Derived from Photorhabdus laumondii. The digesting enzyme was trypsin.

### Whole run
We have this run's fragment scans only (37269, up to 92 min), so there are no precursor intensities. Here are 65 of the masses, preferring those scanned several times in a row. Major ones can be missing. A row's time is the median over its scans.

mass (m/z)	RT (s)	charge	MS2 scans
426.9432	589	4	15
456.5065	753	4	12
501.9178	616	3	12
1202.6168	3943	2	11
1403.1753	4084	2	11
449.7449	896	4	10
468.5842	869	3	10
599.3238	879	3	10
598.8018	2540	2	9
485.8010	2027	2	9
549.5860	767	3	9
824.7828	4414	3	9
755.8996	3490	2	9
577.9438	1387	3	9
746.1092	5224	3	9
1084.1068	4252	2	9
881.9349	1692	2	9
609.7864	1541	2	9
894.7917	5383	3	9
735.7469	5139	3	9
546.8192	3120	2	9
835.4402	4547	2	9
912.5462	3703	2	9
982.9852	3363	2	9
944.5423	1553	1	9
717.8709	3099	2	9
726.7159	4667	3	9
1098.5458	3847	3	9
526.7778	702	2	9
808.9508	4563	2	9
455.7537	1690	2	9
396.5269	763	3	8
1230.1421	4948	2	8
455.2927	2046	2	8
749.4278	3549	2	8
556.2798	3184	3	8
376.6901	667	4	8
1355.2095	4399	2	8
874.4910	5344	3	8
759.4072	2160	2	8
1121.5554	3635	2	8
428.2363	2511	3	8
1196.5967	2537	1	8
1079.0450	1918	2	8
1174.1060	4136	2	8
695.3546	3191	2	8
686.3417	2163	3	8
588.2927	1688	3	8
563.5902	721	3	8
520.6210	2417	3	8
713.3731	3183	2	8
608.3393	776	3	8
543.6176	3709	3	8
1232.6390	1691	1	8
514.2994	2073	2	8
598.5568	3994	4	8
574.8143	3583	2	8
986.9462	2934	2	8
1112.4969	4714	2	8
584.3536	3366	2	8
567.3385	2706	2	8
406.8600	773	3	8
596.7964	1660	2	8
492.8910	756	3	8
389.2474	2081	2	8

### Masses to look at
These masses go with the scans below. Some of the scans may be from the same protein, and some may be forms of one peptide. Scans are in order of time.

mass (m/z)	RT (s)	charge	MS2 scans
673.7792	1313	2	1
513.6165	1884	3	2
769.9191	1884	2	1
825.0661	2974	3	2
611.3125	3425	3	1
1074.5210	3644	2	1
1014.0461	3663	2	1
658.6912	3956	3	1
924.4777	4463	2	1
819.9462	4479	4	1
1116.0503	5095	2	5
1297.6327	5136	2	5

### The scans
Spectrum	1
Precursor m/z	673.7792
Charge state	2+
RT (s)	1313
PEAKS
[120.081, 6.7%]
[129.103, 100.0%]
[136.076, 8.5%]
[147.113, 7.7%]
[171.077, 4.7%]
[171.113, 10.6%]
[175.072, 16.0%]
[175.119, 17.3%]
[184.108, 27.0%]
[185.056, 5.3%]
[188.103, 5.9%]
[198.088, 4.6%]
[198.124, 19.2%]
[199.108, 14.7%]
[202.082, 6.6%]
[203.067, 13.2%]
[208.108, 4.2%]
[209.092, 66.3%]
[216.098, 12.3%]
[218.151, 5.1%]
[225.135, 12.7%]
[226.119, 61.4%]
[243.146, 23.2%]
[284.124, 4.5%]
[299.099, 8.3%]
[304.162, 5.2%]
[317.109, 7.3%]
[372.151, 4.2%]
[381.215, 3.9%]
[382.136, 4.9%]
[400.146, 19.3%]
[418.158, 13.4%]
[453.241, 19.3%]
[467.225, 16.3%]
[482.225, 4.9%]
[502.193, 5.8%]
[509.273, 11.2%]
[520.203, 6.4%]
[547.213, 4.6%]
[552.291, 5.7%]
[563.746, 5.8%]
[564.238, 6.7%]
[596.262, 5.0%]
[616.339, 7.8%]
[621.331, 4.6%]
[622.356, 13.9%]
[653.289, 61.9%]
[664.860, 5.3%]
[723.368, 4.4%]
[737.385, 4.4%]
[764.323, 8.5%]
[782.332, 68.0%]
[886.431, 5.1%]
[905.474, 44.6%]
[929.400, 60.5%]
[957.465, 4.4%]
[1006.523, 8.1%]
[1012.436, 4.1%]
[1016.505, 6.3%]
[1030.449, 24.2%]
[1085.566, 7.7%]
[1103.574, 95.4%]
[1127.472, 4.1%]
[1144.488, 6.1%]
Fragment assignments:
120.081,F immonium
136.076,Y immonium
175.072,a2+
175.119,y1+
185.056,b2-H2O+
203.067,b2+
299.099,b3-H2O+
304.162,y2+
317.109,b3+
400.146,b4-H2O+
418.158,b4+
467.225,y3+
547.213,b5-H2O+
563.746,y9-H2O++
564.238,y9-NH3++
596.262,y4+
653.289,y5+
764.323,y6-H2O+
782.332,y6+
929.400,y7+
1012.436,y8-H2O+
1030.449,y8+
1127.472,y9-NH3+
1144.488,y9+
Candidate sequences:
1) DSNTFEGEYER (0.99)
Likely also present: NKPTPADIGAYAK, 2+, precursor 673.36. Ions: y1+ 147.113, y2+ 218.151, b2+ 243.146, y3+ 381.215, y5+ 509.273, y6+ 622.356, y7+ 737.385, y9+ 905.474, y10+ 1006.523, y11+ 1103.574

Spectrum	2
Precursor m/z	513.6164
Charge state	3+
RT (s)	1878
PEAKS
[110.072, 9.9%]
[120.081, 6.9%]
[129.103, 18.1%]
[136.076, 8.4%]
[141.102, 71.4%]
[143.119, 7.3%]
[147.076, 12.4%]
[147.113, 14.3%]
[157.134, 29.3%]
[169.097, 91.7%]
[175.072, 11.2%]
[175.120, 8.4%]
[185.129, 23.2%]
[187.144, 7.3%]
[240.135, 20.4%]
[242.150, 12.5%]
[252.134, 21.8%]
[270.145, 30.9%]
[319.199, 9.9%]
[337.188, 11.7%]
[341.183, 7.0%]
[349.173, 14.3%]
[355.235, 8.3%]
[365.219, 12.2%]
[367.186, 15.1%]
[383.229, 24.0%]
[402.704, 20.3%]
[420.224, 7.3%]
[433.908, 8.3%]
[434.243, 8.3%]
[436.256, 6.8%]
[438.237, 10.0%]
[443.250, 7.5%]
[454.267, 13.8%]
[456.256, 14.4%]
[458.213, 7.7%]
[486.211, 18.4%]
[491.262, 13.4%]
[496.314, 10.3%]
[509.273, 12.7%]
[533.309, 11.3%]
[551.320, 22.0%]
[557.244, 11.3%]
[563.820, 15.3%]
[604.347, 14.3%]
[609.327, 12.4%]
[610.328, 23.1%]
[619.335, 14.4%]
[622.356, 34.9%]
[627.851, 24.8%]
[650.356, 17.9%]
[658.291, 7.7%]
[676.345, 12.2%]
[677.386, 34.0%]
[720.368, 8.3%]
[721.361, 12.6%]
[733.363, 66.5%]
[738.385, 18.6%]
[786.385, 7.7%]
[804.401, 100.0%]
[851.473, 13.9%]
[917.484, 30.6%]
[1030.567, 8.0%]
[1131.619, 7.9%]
Fragment assignments:
110.072,H immonium
129.103,y1-H2O+
136.076,Y immonium
141.102,a2+
147.113,y1+
157.134,int. IA-CO
169.097,b2+
185.129,int. IA
240.135,b3+
242.150,int. IAG
252.134,int. PAT-H2O
270.145,int. PAT
319.199,y3+
337.188,b4+
341.183,int. APAT
355.235,int. LIAG
367.186,y7++
383.229,int. PATL
402.704,y8++
433.908,y13+++
434.243,y13+++ isotope
438.237,int. PAPAT
456.256,y4+
491.262,b6-H2O+
496.314,int. PATLI
509.273,b6+
551.320,int. PAPATL
604.347,b7-H2O+
622.356,b7+
650.356,y13++
676.345,y6+
733.363,y7+
786.385,y8-H2O+
804.401,y8+
917.484,y9+
1030.567,y10+
1131.619,y11+
Candidate sequences:
1) APAPATLIAGGYHATK (0.99)

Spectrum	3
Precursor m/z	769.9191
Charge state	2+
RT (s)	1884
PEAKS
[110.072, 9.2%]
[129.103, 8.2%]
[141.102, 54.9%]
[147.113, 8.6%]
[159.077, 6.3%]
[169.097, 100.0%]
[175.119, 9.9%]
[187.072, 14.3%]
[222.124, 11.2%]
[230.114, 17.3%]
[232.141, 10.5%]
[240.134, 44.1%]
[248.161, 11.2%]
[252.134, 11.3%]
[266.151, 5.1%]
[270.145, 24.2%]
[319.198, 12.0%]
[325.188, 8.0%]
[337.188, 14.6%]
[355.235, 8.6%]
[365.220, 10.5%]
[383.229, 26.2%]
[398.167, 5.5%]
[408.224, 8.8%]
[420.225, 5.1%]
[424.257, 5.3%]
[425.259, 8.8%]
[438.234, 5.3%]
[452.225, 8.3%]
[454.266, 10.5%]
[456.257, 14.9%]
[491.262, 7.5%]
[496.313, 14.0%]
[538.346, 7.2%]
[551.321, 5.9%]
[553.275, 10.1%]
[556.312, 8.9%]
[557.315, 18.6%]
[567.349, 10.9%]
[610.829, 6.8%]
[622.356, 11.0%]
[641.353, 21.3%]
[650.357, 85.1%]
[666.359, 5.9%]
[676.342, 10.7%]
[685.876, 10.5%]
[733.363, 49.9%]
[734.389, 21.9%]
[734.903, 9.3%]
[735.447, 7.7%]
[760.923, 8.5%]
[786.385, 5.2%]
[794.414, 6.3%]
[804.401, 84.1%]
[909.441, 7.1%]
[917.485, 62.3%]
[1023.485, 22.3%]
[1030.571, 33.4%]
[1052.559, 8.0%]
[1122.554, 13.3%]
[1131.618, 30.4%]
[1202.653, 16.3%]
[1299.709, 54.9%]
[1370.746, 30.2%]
Same neutral mass as scan 2, at another charge and at about the same time. The peaks in common include scan 2's y4+, y6+, y7+, y8+, y9+, y10+, y11+ and y13++.
Fragment assignments:
110.072,H immonium
129.103,y1-H2O+
141.102,a2+
147.113,y1+
169.097,b2+
222.124,b3-H2O+
240.134,b3+
248.161,y2+
252.134,int. PAT-H2O
266.151,int. PAP
270.145,int. PAT
319.198,y3+
337.188,b4+
355.235,int. LIAG
383.229,int. PATL
408.224,b5+
438.234,int. PAPAT
456.257,y4+
491.262,b6-H2O+
496.313,int. PATLI
551.321,int. PAPATL
567.349,int. PATLIA
610.829,b13++
622.356,b7+
641.353,y13-H2O++
650.357,y13++
676.342,y6+
685.876,y14++
733.363,y7+
735.447,b8+
760.923,precursor-H2O++
786.385,y8-H2O+
804.401,y8+
917.485,y9+
1030.571,y10+
1131.618,y11+
1202.653,y12+
1299.709,y13+
1370.746,y14+
Candidate sequences:
1) APAPATLIAGGYHATK (0.99)

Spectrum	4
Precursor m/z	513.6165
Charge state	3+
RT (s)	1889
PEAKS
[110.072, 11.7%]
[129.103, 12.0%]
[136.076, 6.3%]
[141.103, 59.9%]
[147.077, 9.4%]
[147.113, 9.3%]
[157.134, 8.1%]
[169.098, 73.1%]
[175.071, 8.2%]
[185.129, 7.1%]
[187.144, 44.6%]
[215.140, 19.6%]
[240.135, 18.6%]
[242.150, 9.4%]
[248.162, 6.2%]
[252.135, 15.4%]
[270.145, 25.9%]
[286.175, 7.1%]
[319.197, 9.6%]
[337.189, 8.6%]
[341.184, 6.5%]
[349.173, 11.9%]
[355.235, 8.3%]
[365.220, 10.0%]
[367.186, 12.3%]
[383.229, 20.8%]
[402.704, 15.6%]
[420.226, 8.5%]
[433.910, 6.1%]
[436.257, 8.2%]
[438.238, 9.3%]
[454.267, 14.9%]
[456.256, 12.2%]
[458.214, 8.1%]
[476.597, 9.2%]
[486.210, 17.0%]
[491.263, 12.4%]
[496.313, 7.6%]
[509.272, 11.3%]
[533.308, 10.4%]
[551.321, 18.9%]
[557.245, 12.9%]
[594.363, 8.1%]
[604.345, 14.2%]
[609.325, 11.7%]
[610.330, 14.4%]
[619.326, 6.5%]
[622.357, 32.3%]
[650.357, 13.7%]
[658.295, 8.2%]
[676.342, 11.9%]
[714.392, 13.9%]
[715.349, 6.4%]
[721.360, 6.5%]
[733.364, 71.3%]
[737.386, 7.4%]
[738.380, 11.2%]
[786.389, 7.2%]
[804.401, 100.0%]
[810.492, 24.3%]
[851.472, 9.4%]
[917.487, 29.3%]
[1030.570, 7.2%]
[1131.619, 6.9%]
The same precursor as scan 2 and at about the same time. The peaks in common include that scan's y7++, y8+, y8++, y9+, y10+, y11+, y13++ and y13+++.
Fragment assignments:
110.072,H immonium
129.103,y1-H2O+
136.076,Y immonium
141.103,a2+
147.113,y1+
157.134,int. IA-CO
169.098,b2+
185.129,int. IA
187.144,int. TL-CO
215.140,int. TL
240.135,b3+
242.150,int. IAG
248.162,y2+
252.135,int. PAT-H2O
270.145,int. PAT
286.175,int. ATL
319.197,y3+
337.189,b4+
341.184,int. APAT
355.235,int. LIAG
367.186,y7++
383.229,int. PATL
402.704,y8++
433.910,y13+++
438.238,int. PAPAT
456.256,y4+
491.263,b6-H2O+
496.313,int. PATLI
509.272,b6+
551.321,int. PAPATL
594.363,a7+
604.345,b7-H2O+
619.326,y5+
622.357,b7+
650.357,y13++
676.342,y6+
715.349,y7-H2O+
733.364,y7+
786.389,y8-H2O+
804.401,y8+
917.487,y9+
1030.570,y10+
1131.619,y11+
Candidate sequences:
1) APAPATLIAGGYHATK (0.99)

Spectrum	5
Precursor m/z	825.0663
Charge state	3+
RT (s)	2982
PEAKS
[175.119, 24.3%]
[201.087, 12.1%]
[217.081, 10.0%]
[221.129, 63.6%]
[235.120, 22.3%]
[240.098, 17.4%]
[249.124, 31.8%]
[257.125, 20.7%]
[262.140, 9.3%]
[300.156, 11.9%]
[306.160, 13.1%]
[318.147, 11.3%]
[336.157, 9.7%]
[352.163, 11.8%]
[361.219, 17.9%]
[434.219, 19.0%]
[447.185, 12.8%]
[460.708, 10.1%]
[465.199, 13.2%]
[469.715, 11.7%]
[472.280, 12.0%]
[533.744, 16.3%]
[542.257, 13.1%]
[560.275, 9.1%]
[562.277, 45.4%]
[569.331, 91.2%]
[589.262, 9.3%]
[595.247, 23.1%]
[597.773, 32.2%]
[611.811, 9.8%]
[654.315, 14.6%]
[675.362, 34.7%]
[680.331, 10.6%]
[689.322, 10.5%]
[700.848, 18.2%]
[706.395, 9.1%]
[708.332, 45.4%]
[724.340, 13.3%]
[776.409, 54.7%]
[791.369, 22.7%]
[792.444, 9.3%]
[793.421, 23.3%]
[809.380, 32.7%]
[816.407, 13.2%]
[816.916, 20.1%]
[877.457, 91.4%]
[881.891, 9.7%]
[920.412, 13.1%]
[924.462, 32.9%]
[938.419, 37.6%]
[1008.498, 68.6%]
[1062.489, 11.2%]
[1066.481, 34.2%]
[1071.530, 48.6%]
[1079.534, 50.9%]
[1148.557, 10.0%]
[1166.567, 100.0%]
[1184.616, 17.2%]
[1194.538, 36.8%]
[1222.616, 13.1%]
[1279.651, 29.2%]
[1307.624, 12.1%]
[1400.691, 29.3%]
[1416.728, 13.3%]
Fragment assignments:
175.119,y1+
257.125,int. QQ
300.156,int. GEI
306.160,y2+
352.163,b3+
434.219,y3+
460.708,b9-H2O++
469.715,b9++
533.744,b10++
562.277,y4+
589.262,b11-NH3++
595.247,b6+
597.773,b11++
654.315,b12++
675.362,y5+
680.331,a7+
689.322,b13-NH3++
708.332,b7+
724.340,b14-H2O++
776.409,y6+
791.369,b8-H2O+
809.380,b8+
877.457,y7+
920.412,b9-H2O+
938.419,b9+
1008.498,y8+
1066.481,b10+
1079.534,y9+
1148.557,y10-H2O+
1166.567,y10+
1194.538,b11+
1279.651,y11+
1307.624,b12+
Candidate sequences:
1) DVHGGEITEQQLSAMTTIQQMR (0.99)

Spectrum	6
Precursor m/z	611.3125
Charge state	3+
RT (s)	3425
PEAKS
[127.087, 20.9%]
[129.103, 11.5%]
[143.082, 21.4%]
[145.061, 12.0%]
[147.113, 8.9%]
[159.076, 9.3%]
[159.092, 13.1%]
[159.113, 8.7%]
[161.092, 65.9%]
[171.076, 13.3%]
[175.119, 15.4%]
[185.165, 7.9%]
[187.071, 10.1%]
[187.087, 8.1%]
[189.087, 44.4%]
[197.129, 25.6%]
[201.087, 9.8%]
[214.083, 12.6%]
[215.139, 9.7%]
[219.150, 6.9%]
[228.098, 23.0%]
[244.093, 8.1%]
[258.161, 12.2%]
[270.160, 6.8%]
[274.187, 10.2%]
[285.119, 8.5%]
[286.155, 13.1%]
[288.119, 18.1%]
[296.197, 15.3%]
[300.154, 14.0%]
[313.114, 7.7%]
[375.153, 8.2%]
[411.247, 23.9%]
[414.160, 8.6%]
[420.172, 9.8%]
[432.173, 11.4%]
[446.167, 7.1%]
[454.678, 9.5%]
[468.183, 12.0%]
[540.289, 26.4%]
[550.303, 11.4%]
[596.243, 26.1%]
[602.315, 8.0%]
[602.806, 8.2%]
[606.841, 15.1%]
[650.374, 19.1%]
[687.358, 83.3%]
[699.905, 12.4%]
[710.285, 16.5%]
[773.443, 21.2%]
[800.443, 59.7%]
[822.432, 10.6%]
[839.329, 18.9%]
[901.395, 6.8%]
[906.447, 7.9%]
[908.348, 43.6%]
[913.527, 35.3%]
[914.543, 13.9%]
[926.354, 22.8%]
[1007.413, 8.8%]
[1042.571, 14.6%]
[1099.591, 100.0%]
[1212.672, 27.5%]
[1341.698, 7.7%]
Fragment assignments:
145.061,int. SG
159.076,int. SA
161.092,a2+
171.076,b2-H2O+
175.119,y1+
187.071,int. GE
189.087,b2+
201.087,int. AE
228.098,b3-H2O+
274.187,y2+
288.119,int. SAE
300.154,int. EIG
375.153,int. SSAE
411.247,y3+
420.172,b5+
540.289,y4+
550.303,y9++
606.841,y10++
687.358,y5+
800.443,y6+
901.395,b10-H2O+
913.527,y7+
914.543,y7+ isotope
1042.571,y8+
1099.591,y9+
1212.672,y10+
Candidate sequences:
1) TSGSSAEIGELIFEHVR (0.99)

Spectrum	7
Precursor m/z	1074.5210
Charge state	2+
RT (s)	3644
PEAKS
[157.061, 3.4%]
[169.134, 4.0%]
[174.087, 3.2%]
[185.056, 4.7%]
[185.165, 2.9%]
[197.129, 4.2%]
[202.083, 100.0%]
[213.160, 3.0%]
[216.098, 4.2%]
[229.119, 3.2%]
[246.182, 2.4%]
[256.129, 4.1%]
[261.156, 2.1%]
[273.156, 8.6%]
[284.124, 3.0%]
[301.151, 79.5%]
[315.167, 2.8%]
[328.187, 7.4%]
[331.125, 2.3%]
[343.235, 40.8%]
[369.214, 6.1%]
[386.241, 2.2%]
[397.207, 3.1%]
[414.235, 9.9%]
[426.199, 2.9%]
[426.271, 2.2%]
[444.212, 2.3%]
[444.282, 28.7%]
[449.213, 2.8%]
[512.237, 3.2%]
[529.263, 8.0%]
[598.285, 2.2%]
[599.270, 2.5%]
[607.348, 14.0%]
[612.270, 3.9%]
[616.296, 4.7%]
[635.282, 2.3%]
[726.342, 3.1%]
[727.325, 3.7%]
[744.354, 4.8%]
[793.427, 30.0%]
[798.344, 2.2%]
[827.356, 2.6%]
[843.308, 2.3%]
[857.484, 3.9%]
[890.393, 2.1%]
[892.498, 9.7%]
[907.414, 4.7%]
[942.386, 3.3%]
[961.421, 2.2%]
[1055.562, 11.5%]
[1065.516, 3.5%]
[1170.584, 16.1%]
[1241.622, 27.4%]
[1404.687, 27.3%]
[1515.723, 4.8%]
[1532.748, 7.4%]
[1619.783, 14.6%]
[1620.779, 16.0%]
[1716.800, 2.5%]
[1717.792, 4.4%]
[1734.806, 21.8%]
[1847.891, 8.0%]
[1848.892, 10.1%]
Fragment assignments:
169.134,int. PV-CO
174.087,a2+
185.056,b2-NH3+
185.165,int. VL-CO
197.129,int. PV
202.083,b2+
213.160,int. VL
216.098,int. SQ
229.119,int. LD
246.182,y2+
273.156,a3+
284.124,b3-NH3+
301.151,b3+
328.187,int. VLD
331.125,int. DSQ
343.235,y3+
386.241,a4+
397.207,b4-NH3+
414.235,b4+
426.271,y4-H2O+
444.212,int. LDSQ
444.282,y4+
449.213,int. YVW
512.237,b5-NH3+
529.263,b5+
598.285,b6-H2O+
599.270,b6-NH3+
607.348,y5+
616.296,b6+
726.342,b7-H2O+
727.325,b7-NH3+
744.354,b7+
793.427,y6+
890.393,b8-NH3+
892.498,y7+
907.414,b8+
961.421,b9-NH3+
1055.562,y8+
1065.516,precursor-H2O++
1170.584,y9+
1241.622,y10+
1404.687,y11+
1515.723,y12-NH3+
1532.748,y12+
1619.783,y13+
1620.779,y13+ isotope
1716.800,y14-H2O+
1717.792,y14-NH3+
1734.806,y14+
1847.891,y15+
1848.892,y15+ isotope
Candidate sequences:
1) SNVLDSQYADYVWYTPVK (0.99)

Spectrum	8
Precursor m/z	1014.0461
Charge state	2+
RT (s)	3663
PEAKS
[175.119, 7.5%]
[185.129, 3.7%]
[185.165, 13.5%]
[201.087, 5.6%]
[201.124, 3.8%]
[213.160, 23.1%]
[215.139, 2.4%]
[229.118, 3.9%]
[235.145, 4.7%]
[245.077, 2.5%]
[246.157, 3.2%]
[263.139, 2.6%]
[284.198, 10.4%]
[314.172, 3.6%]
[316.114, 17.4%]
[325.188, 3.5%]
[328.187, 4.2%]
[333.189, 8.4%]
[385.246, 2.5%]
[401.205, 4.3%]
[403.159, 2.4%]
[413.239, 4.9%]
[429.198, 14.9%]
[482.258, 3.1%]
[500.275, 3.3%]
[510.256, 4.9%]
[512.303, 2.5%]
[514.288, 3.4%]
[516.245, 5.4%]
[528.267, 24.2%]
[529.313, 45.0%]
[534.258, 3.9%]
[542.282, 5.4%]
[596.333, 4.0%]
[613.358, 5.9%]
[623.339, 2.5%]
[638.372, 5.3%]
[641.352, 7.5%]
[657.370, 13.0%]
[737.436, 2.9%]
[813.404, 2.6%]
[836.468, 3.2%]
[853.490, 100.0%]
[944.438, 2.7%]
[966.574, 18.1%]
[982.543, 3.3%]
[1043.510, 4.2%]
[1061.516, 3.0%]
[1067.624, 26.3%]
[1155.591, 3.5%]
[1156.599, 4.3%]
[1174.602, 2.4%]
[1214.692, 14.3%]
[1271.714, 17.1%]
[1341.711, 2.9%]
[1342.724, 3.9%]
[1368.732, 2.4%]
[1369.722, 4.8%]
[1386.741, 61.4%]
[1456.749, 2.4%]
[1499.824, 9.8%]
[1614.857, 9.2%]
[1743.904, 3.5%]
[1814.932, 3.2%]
Fragment assignments:
175.119,y1+
185.129,int. LA
185.165,a2+
201.087,int. AE
201.124,int. DI-CO
213.160,b2+
215.139,int. TL
229.118,int. DI
245.077,int. ED
246.157,y2+
284.198,b3+
314.172,int. LAE
316.114,int. AED
325.188,int. PVQ
333.189,y3+
385.246,a4+
413.239,b4+
429.198,int. LAED
500.275,a5+
510.256,b5-H2O+
528.267,b5+
529.313,y5+
613.358,a6+
623.339,b6-H2O+
641.352,b6+
657.370,y6+
813.404,b8+
836.468,y8-NH3+
853.490,y8+
966.574,y9+
1043.510,b10-H2O+
1061.516,b10+
1067.624,y10+
1156.599,b11-H2O+
1174.602,b11+
1214.692,y11+
1271.714,y12+
1368.732,y13-H2O+
1369.722,y13-NH3+
1386.741,y13+
1499.824,y14+
1614.857,y15+
1743.904,y16+
1814.932,y17+
Candidate sequences:
1) VLAEDIN[Deamidated]GFTLPVQPVSAR (0.99)

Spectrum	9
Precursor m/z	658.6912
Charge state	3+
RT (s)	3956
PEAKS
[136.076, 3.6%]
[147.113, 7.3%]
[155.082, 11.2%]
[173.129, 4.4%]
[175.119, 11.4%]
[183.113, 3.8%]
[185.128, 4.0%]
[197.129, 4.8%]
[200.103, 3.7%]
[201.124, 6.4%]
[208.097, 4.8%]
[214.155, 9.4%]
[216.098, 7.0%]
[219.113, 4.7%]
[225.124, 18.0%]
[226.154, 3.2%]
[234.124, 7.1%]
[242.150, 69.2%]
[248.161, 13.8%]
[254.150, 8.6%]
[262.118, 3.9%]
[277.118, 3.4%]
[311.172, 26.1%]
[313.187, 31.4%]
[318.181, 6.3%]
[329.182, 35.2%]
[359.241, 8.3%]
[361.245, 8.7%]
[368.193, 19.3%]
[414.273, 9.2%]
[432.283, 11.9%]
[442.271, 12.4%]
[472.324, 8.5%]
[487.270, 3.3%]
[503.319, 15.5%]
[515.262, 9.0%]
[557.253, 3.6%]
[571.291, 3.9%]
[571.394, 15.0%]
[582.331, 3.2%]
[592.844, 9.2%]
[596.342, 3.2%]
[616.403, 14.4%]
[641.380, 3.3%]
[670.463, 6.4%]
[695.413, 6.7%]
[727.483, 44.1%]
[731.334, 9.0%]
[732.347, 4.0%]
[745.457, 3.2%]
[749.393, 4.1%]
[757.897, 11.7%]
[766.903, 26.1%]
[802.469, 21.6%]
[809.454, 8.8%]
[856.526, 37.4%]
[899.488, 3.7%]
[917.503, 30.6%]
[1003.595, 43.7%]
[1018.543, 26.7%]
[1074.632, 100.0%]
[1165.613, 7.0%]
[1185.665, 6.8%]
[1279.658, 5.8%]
Fragment assignments: nothing assigned
Candidate sequences: no confident match
Some peaks fit a peptide that may have been co-isolated: LQAFEGVVIAIR, 2+, precursor 658.39. Ions: y1+ 175.119, b2+ 242.150, b3+ 313.187, y3+ 359.241, y4+ 472.324, y5+ 571.394, y6+ 670.463, y7+ 727.483, y8+ 856.526, y9+ 1003.595, y10+ 1074.632

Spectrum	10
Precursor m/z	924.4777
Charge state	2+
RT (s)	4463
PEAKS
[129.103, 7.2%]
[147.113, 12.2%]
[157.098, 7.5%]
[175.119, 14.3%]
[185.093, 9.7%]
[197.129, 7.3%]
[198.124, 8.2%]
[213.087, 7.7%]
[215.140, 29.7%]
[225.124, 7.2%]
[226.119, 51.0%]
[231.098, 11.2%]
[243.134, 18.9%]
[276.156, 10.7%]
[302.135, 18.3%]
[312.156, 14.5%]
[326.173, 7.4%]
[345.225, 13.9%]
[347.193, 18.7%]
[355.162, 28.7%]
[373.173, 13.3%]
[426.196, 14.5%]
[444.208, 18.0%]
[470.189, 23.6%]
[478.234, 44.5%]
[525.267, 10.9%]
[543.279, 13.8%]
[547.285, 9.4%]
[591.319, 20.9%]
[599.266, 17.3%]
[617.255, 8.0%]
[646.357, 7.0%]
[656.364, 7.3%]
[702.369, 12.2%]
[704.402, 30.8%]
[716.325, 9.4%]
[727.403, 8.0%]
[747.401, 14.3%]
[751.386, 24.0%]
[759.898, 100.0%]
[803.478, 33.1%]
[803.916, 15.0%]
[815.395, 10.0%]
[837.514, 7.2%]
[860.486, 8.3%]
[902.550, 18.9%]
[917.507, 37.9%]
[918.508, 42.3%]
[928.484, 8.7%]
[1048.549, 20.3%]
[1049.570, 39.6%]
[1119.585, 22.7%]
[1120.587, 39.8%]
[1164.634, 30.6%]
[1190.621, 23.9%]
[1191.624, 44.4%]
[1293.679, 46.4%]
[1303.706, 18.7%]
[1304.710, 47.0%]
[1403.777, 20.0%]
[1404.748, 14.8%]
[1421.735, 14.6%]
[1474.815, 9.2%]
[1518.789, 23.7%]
Fragment assignments:
129.103,y1-H2O+
147.113,y1+
157.098,int. SP-CO
185.093,int. SP
198.124,int. PQ-CO
215.140,a2+
225.124,b2-H2O+
226.119,int. PQ
243.134,b2+
276.156,y2+
312.156,b3-H2O+
347.193,y3+
355.162,int. PQE
470.189,int. PQED
478.234,y4+
591.319,y5+
617.255,int. PQEDF
702.369,y12-H2O++
704.402,y6+
716.325,int. PQEDFV
751.386,y13-NH3++
759.898,y13++
803.478,y7+
1164.634,y10+
1293.679,y11+
1421.735,y12+
1518.789,y13+
Candidate sequences:
1) ELSPQEDFVVLIMAEK (0.99)
Likely also present: TEAAAVLAAMGLTVSDAVR, 2+, precursor 923.49. Ions: y1+ 175.119, b2+ 231.098, b3+ 302.135, y3+ 345.225, b4+ 373.173, b5+ 444.208, b6+ 543.279, y5+ 547.285, y6+ 646.357, b7+ 656.364, b8+ 727.403, y7+ 747.401, y8+ 860.486, y9+ 917.507, y10+ 1048.549, y11+ 1119.585, y12+ 1190.621, y13+ 1303.706

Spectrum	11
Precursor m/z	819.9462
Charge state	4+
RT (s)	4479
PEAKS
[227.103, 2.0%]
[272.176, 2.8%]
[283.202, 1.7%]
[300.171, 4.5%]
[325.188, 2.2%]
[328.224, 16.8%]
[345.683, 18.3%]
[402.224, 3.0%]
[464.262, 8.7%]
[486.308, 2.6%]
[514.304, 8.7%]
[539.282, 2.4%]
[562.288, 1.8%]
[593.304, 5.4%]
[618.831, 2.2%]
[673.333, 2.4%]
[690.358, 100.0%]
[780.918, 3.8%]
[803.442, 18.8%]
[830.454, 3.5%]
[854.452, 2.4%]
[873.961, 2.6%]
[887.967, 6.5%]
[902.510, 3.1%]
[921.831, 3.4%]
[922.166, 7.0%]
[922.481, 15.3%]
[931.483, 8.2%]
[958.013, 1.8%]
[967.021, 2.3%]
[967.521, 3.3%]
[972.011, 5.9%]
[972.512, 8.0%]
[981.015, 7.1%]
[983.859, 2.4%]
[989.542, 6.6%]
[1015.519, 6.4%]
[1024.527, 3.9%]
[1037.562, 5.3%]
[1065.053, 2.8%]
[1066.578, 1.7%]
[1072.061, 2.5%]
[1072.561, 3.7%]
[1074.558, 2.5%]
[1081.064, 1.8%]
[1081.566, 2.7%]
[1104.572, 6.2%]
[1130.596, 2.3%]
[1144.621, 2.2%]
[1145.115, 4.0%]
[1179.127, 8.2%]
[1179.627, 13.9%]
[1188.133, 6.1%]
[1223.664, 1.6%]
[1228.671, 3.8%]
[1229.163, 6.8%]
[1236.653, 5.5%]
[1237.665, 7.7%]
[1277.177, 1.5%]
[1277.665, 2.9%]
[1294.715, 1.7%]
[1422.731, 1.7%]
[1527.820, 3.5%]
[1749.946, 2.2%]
Fragment assignments:
227.103,int. PE
272.176,int. IW-CO
300.171,int. IW
325.188,int. PLN
328.224,b3+
345.683,y6++
402.224,y7++
464.262,y4+
486.308,a4+
514.304,b4+
539.282,int. PLNVD
593.304,y5+
673.333,y6-NH3+
690.358,y6+
803.442,y7+
902.510,y8+
921.831,y26+++
922.166,y26+++ isotope
958.013,y18-NH3++
972.512,y9-NH3+
983.859,y27+++
989.542,y9+
1037.562,b19++
1104.572,y10+
1144.621,b21++
1145.115,b21++ isotope
1179.127,b22-H2O++
1179.627,b22-NH3++
1188.133,b22++
1228.671,b23-H2O++
1229.163,b23-NH3++
1237.665,b23++
1277.177,y24++
1277.665,y24++ isotope
1527.820,y14+
1749.946,b16+
Candidate sequences:
1) TLIWPIGGIEQHGPHLPLNVDSVIPEAFAR (0.90)

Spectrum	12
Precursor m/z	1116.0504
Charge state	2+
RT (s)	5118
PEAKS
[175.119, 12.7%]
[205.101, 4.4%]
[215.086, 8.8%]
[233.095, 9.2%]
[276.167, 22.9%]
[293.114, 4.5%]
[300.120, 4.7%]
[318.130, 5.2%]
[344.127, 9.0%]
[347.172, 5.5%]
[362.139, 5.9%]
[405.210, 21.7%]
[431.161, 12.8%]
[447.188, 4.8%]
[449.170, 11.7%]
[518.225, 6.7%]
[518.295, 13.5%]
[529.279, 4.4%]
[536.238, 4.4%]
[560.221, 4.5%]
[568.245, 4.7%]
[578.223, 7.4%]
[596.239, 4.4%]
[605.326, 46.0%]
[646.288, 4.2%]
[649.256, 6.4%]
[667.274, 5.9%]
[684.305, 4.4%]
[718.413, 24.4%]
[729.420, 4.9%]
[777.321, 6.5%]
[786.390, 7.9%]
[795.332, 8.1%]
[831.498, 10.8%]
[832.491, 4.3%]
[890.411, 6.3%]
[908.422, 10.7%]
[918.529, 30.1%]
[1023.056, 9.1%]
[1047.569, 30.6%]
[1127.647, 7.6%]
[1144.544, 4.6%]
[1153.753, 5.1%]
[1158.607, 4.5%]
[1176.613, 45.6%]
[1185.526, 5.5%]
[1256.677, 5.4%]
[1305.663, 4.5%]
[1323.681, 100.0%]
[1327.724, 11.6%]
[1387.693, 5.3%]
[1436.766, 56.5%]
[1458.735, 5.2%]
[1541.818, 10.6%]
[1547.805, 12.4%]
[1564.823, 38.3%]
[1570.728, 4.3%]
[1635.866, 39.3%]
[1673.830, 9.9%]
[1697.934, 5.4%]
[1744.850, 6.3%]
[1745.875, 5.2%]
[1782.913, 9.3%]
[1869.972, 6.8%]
Fragment assignments: nothing assigned
Candidate sequences: no confident match

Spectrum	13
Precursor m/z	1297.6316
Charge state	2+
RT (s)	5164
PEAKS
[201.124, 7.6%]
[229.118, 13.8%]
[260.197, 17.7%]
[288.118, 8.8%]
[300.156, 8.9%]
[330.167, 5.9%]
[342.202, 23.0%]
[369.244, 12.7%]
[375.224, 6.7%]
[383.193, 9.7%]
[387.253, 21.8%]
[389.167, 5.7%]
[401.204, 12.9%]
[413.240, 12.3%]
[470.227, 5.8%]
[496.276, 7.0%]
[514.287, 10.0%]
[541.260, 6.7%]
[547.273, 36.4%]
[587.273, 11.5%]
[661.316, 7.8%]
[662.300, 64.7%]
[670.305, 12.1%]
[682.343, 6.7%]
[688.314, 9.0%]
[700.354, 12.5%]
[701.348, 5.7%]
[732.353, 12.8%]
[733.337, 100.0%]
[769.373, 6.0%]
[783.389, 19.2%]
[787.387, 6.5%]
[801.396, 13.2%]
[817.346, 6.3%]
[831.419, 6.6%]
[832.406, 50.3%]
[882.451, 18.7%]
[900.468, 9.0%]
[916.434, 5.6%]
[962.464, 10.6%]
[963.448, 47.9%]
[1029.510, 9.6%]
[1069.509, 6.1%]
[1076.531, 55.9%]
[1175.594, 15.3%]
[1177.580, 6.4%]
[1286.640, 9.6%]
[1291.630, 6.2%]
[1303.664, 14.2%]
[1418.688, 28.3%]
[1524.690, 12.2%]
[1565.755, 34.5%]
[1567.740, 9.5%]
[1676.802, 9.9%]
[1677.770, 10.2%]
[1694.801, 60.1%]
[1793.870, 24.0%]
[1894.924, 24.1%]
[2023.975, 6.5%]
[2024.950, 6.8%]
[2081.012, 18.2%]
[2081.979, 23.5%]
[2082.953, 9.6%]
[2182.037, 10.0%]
Fragment assignments: nothing assigned
Candidate sequences: unknown

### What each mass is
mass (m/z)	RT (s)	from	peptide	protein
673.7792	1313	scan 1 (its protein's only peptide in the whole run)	DSNTFEGEYER	Membrane protein FxsA (A0A6L9JN92) (rests on one peptide)
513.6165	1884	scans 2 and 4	APAPATLIAGGYHATK	Iron-regulated protein (A0A6L9JE22)
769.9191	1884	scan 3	APAPATLIAGGYHATK	Iron-regulated protein (A0A6L9JE22)
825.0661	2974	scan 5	DVHGGEITEQQLSAMTTIQQMR	Iron-regulated protein (A0A6L9JE22)
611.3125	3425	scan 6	TSGSSAEIGELIFEHVR	Amidohydrolase (A0A6L9JIN1)
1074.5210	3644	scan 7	SNVLDSQYADYVWYTPVK	Iron-regulated protein (A0A6L9JE22)
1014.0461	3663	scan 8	VLAEDIN[Deamidated]GFTLPVQPVSAR	Amidohydrolase (A0A6L9JIN1)
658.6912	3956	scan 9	unknown	-
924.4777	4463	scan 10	ELSPQEDFVVLIMAEK	Iron-regulated protein (A0A6L9JE22)
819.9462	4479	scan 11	TLIWPIGGIEQHGPHLPLNVDSVIPEAFAR	Amidohydrolase (A0A6L9JIN1)
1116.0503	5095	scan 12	unknown	-
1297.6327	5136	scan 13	unknown	-

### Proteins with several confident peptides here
- Scans 2, 3, 4, 5, 7 and 10: 4 peptides of Iron-regulated protein (GPY51_00955, A0A6L9JE22). These scans cover residues 204-225, 236-251 and 261-294 of its 296 residues.
- Scans 6, 8 and 11: 3 peptides of Amidohydrolase (GPY51_09510, A0A6L9JIN1). These scans cover residues 25-73 and 223-239 of its 249 residues.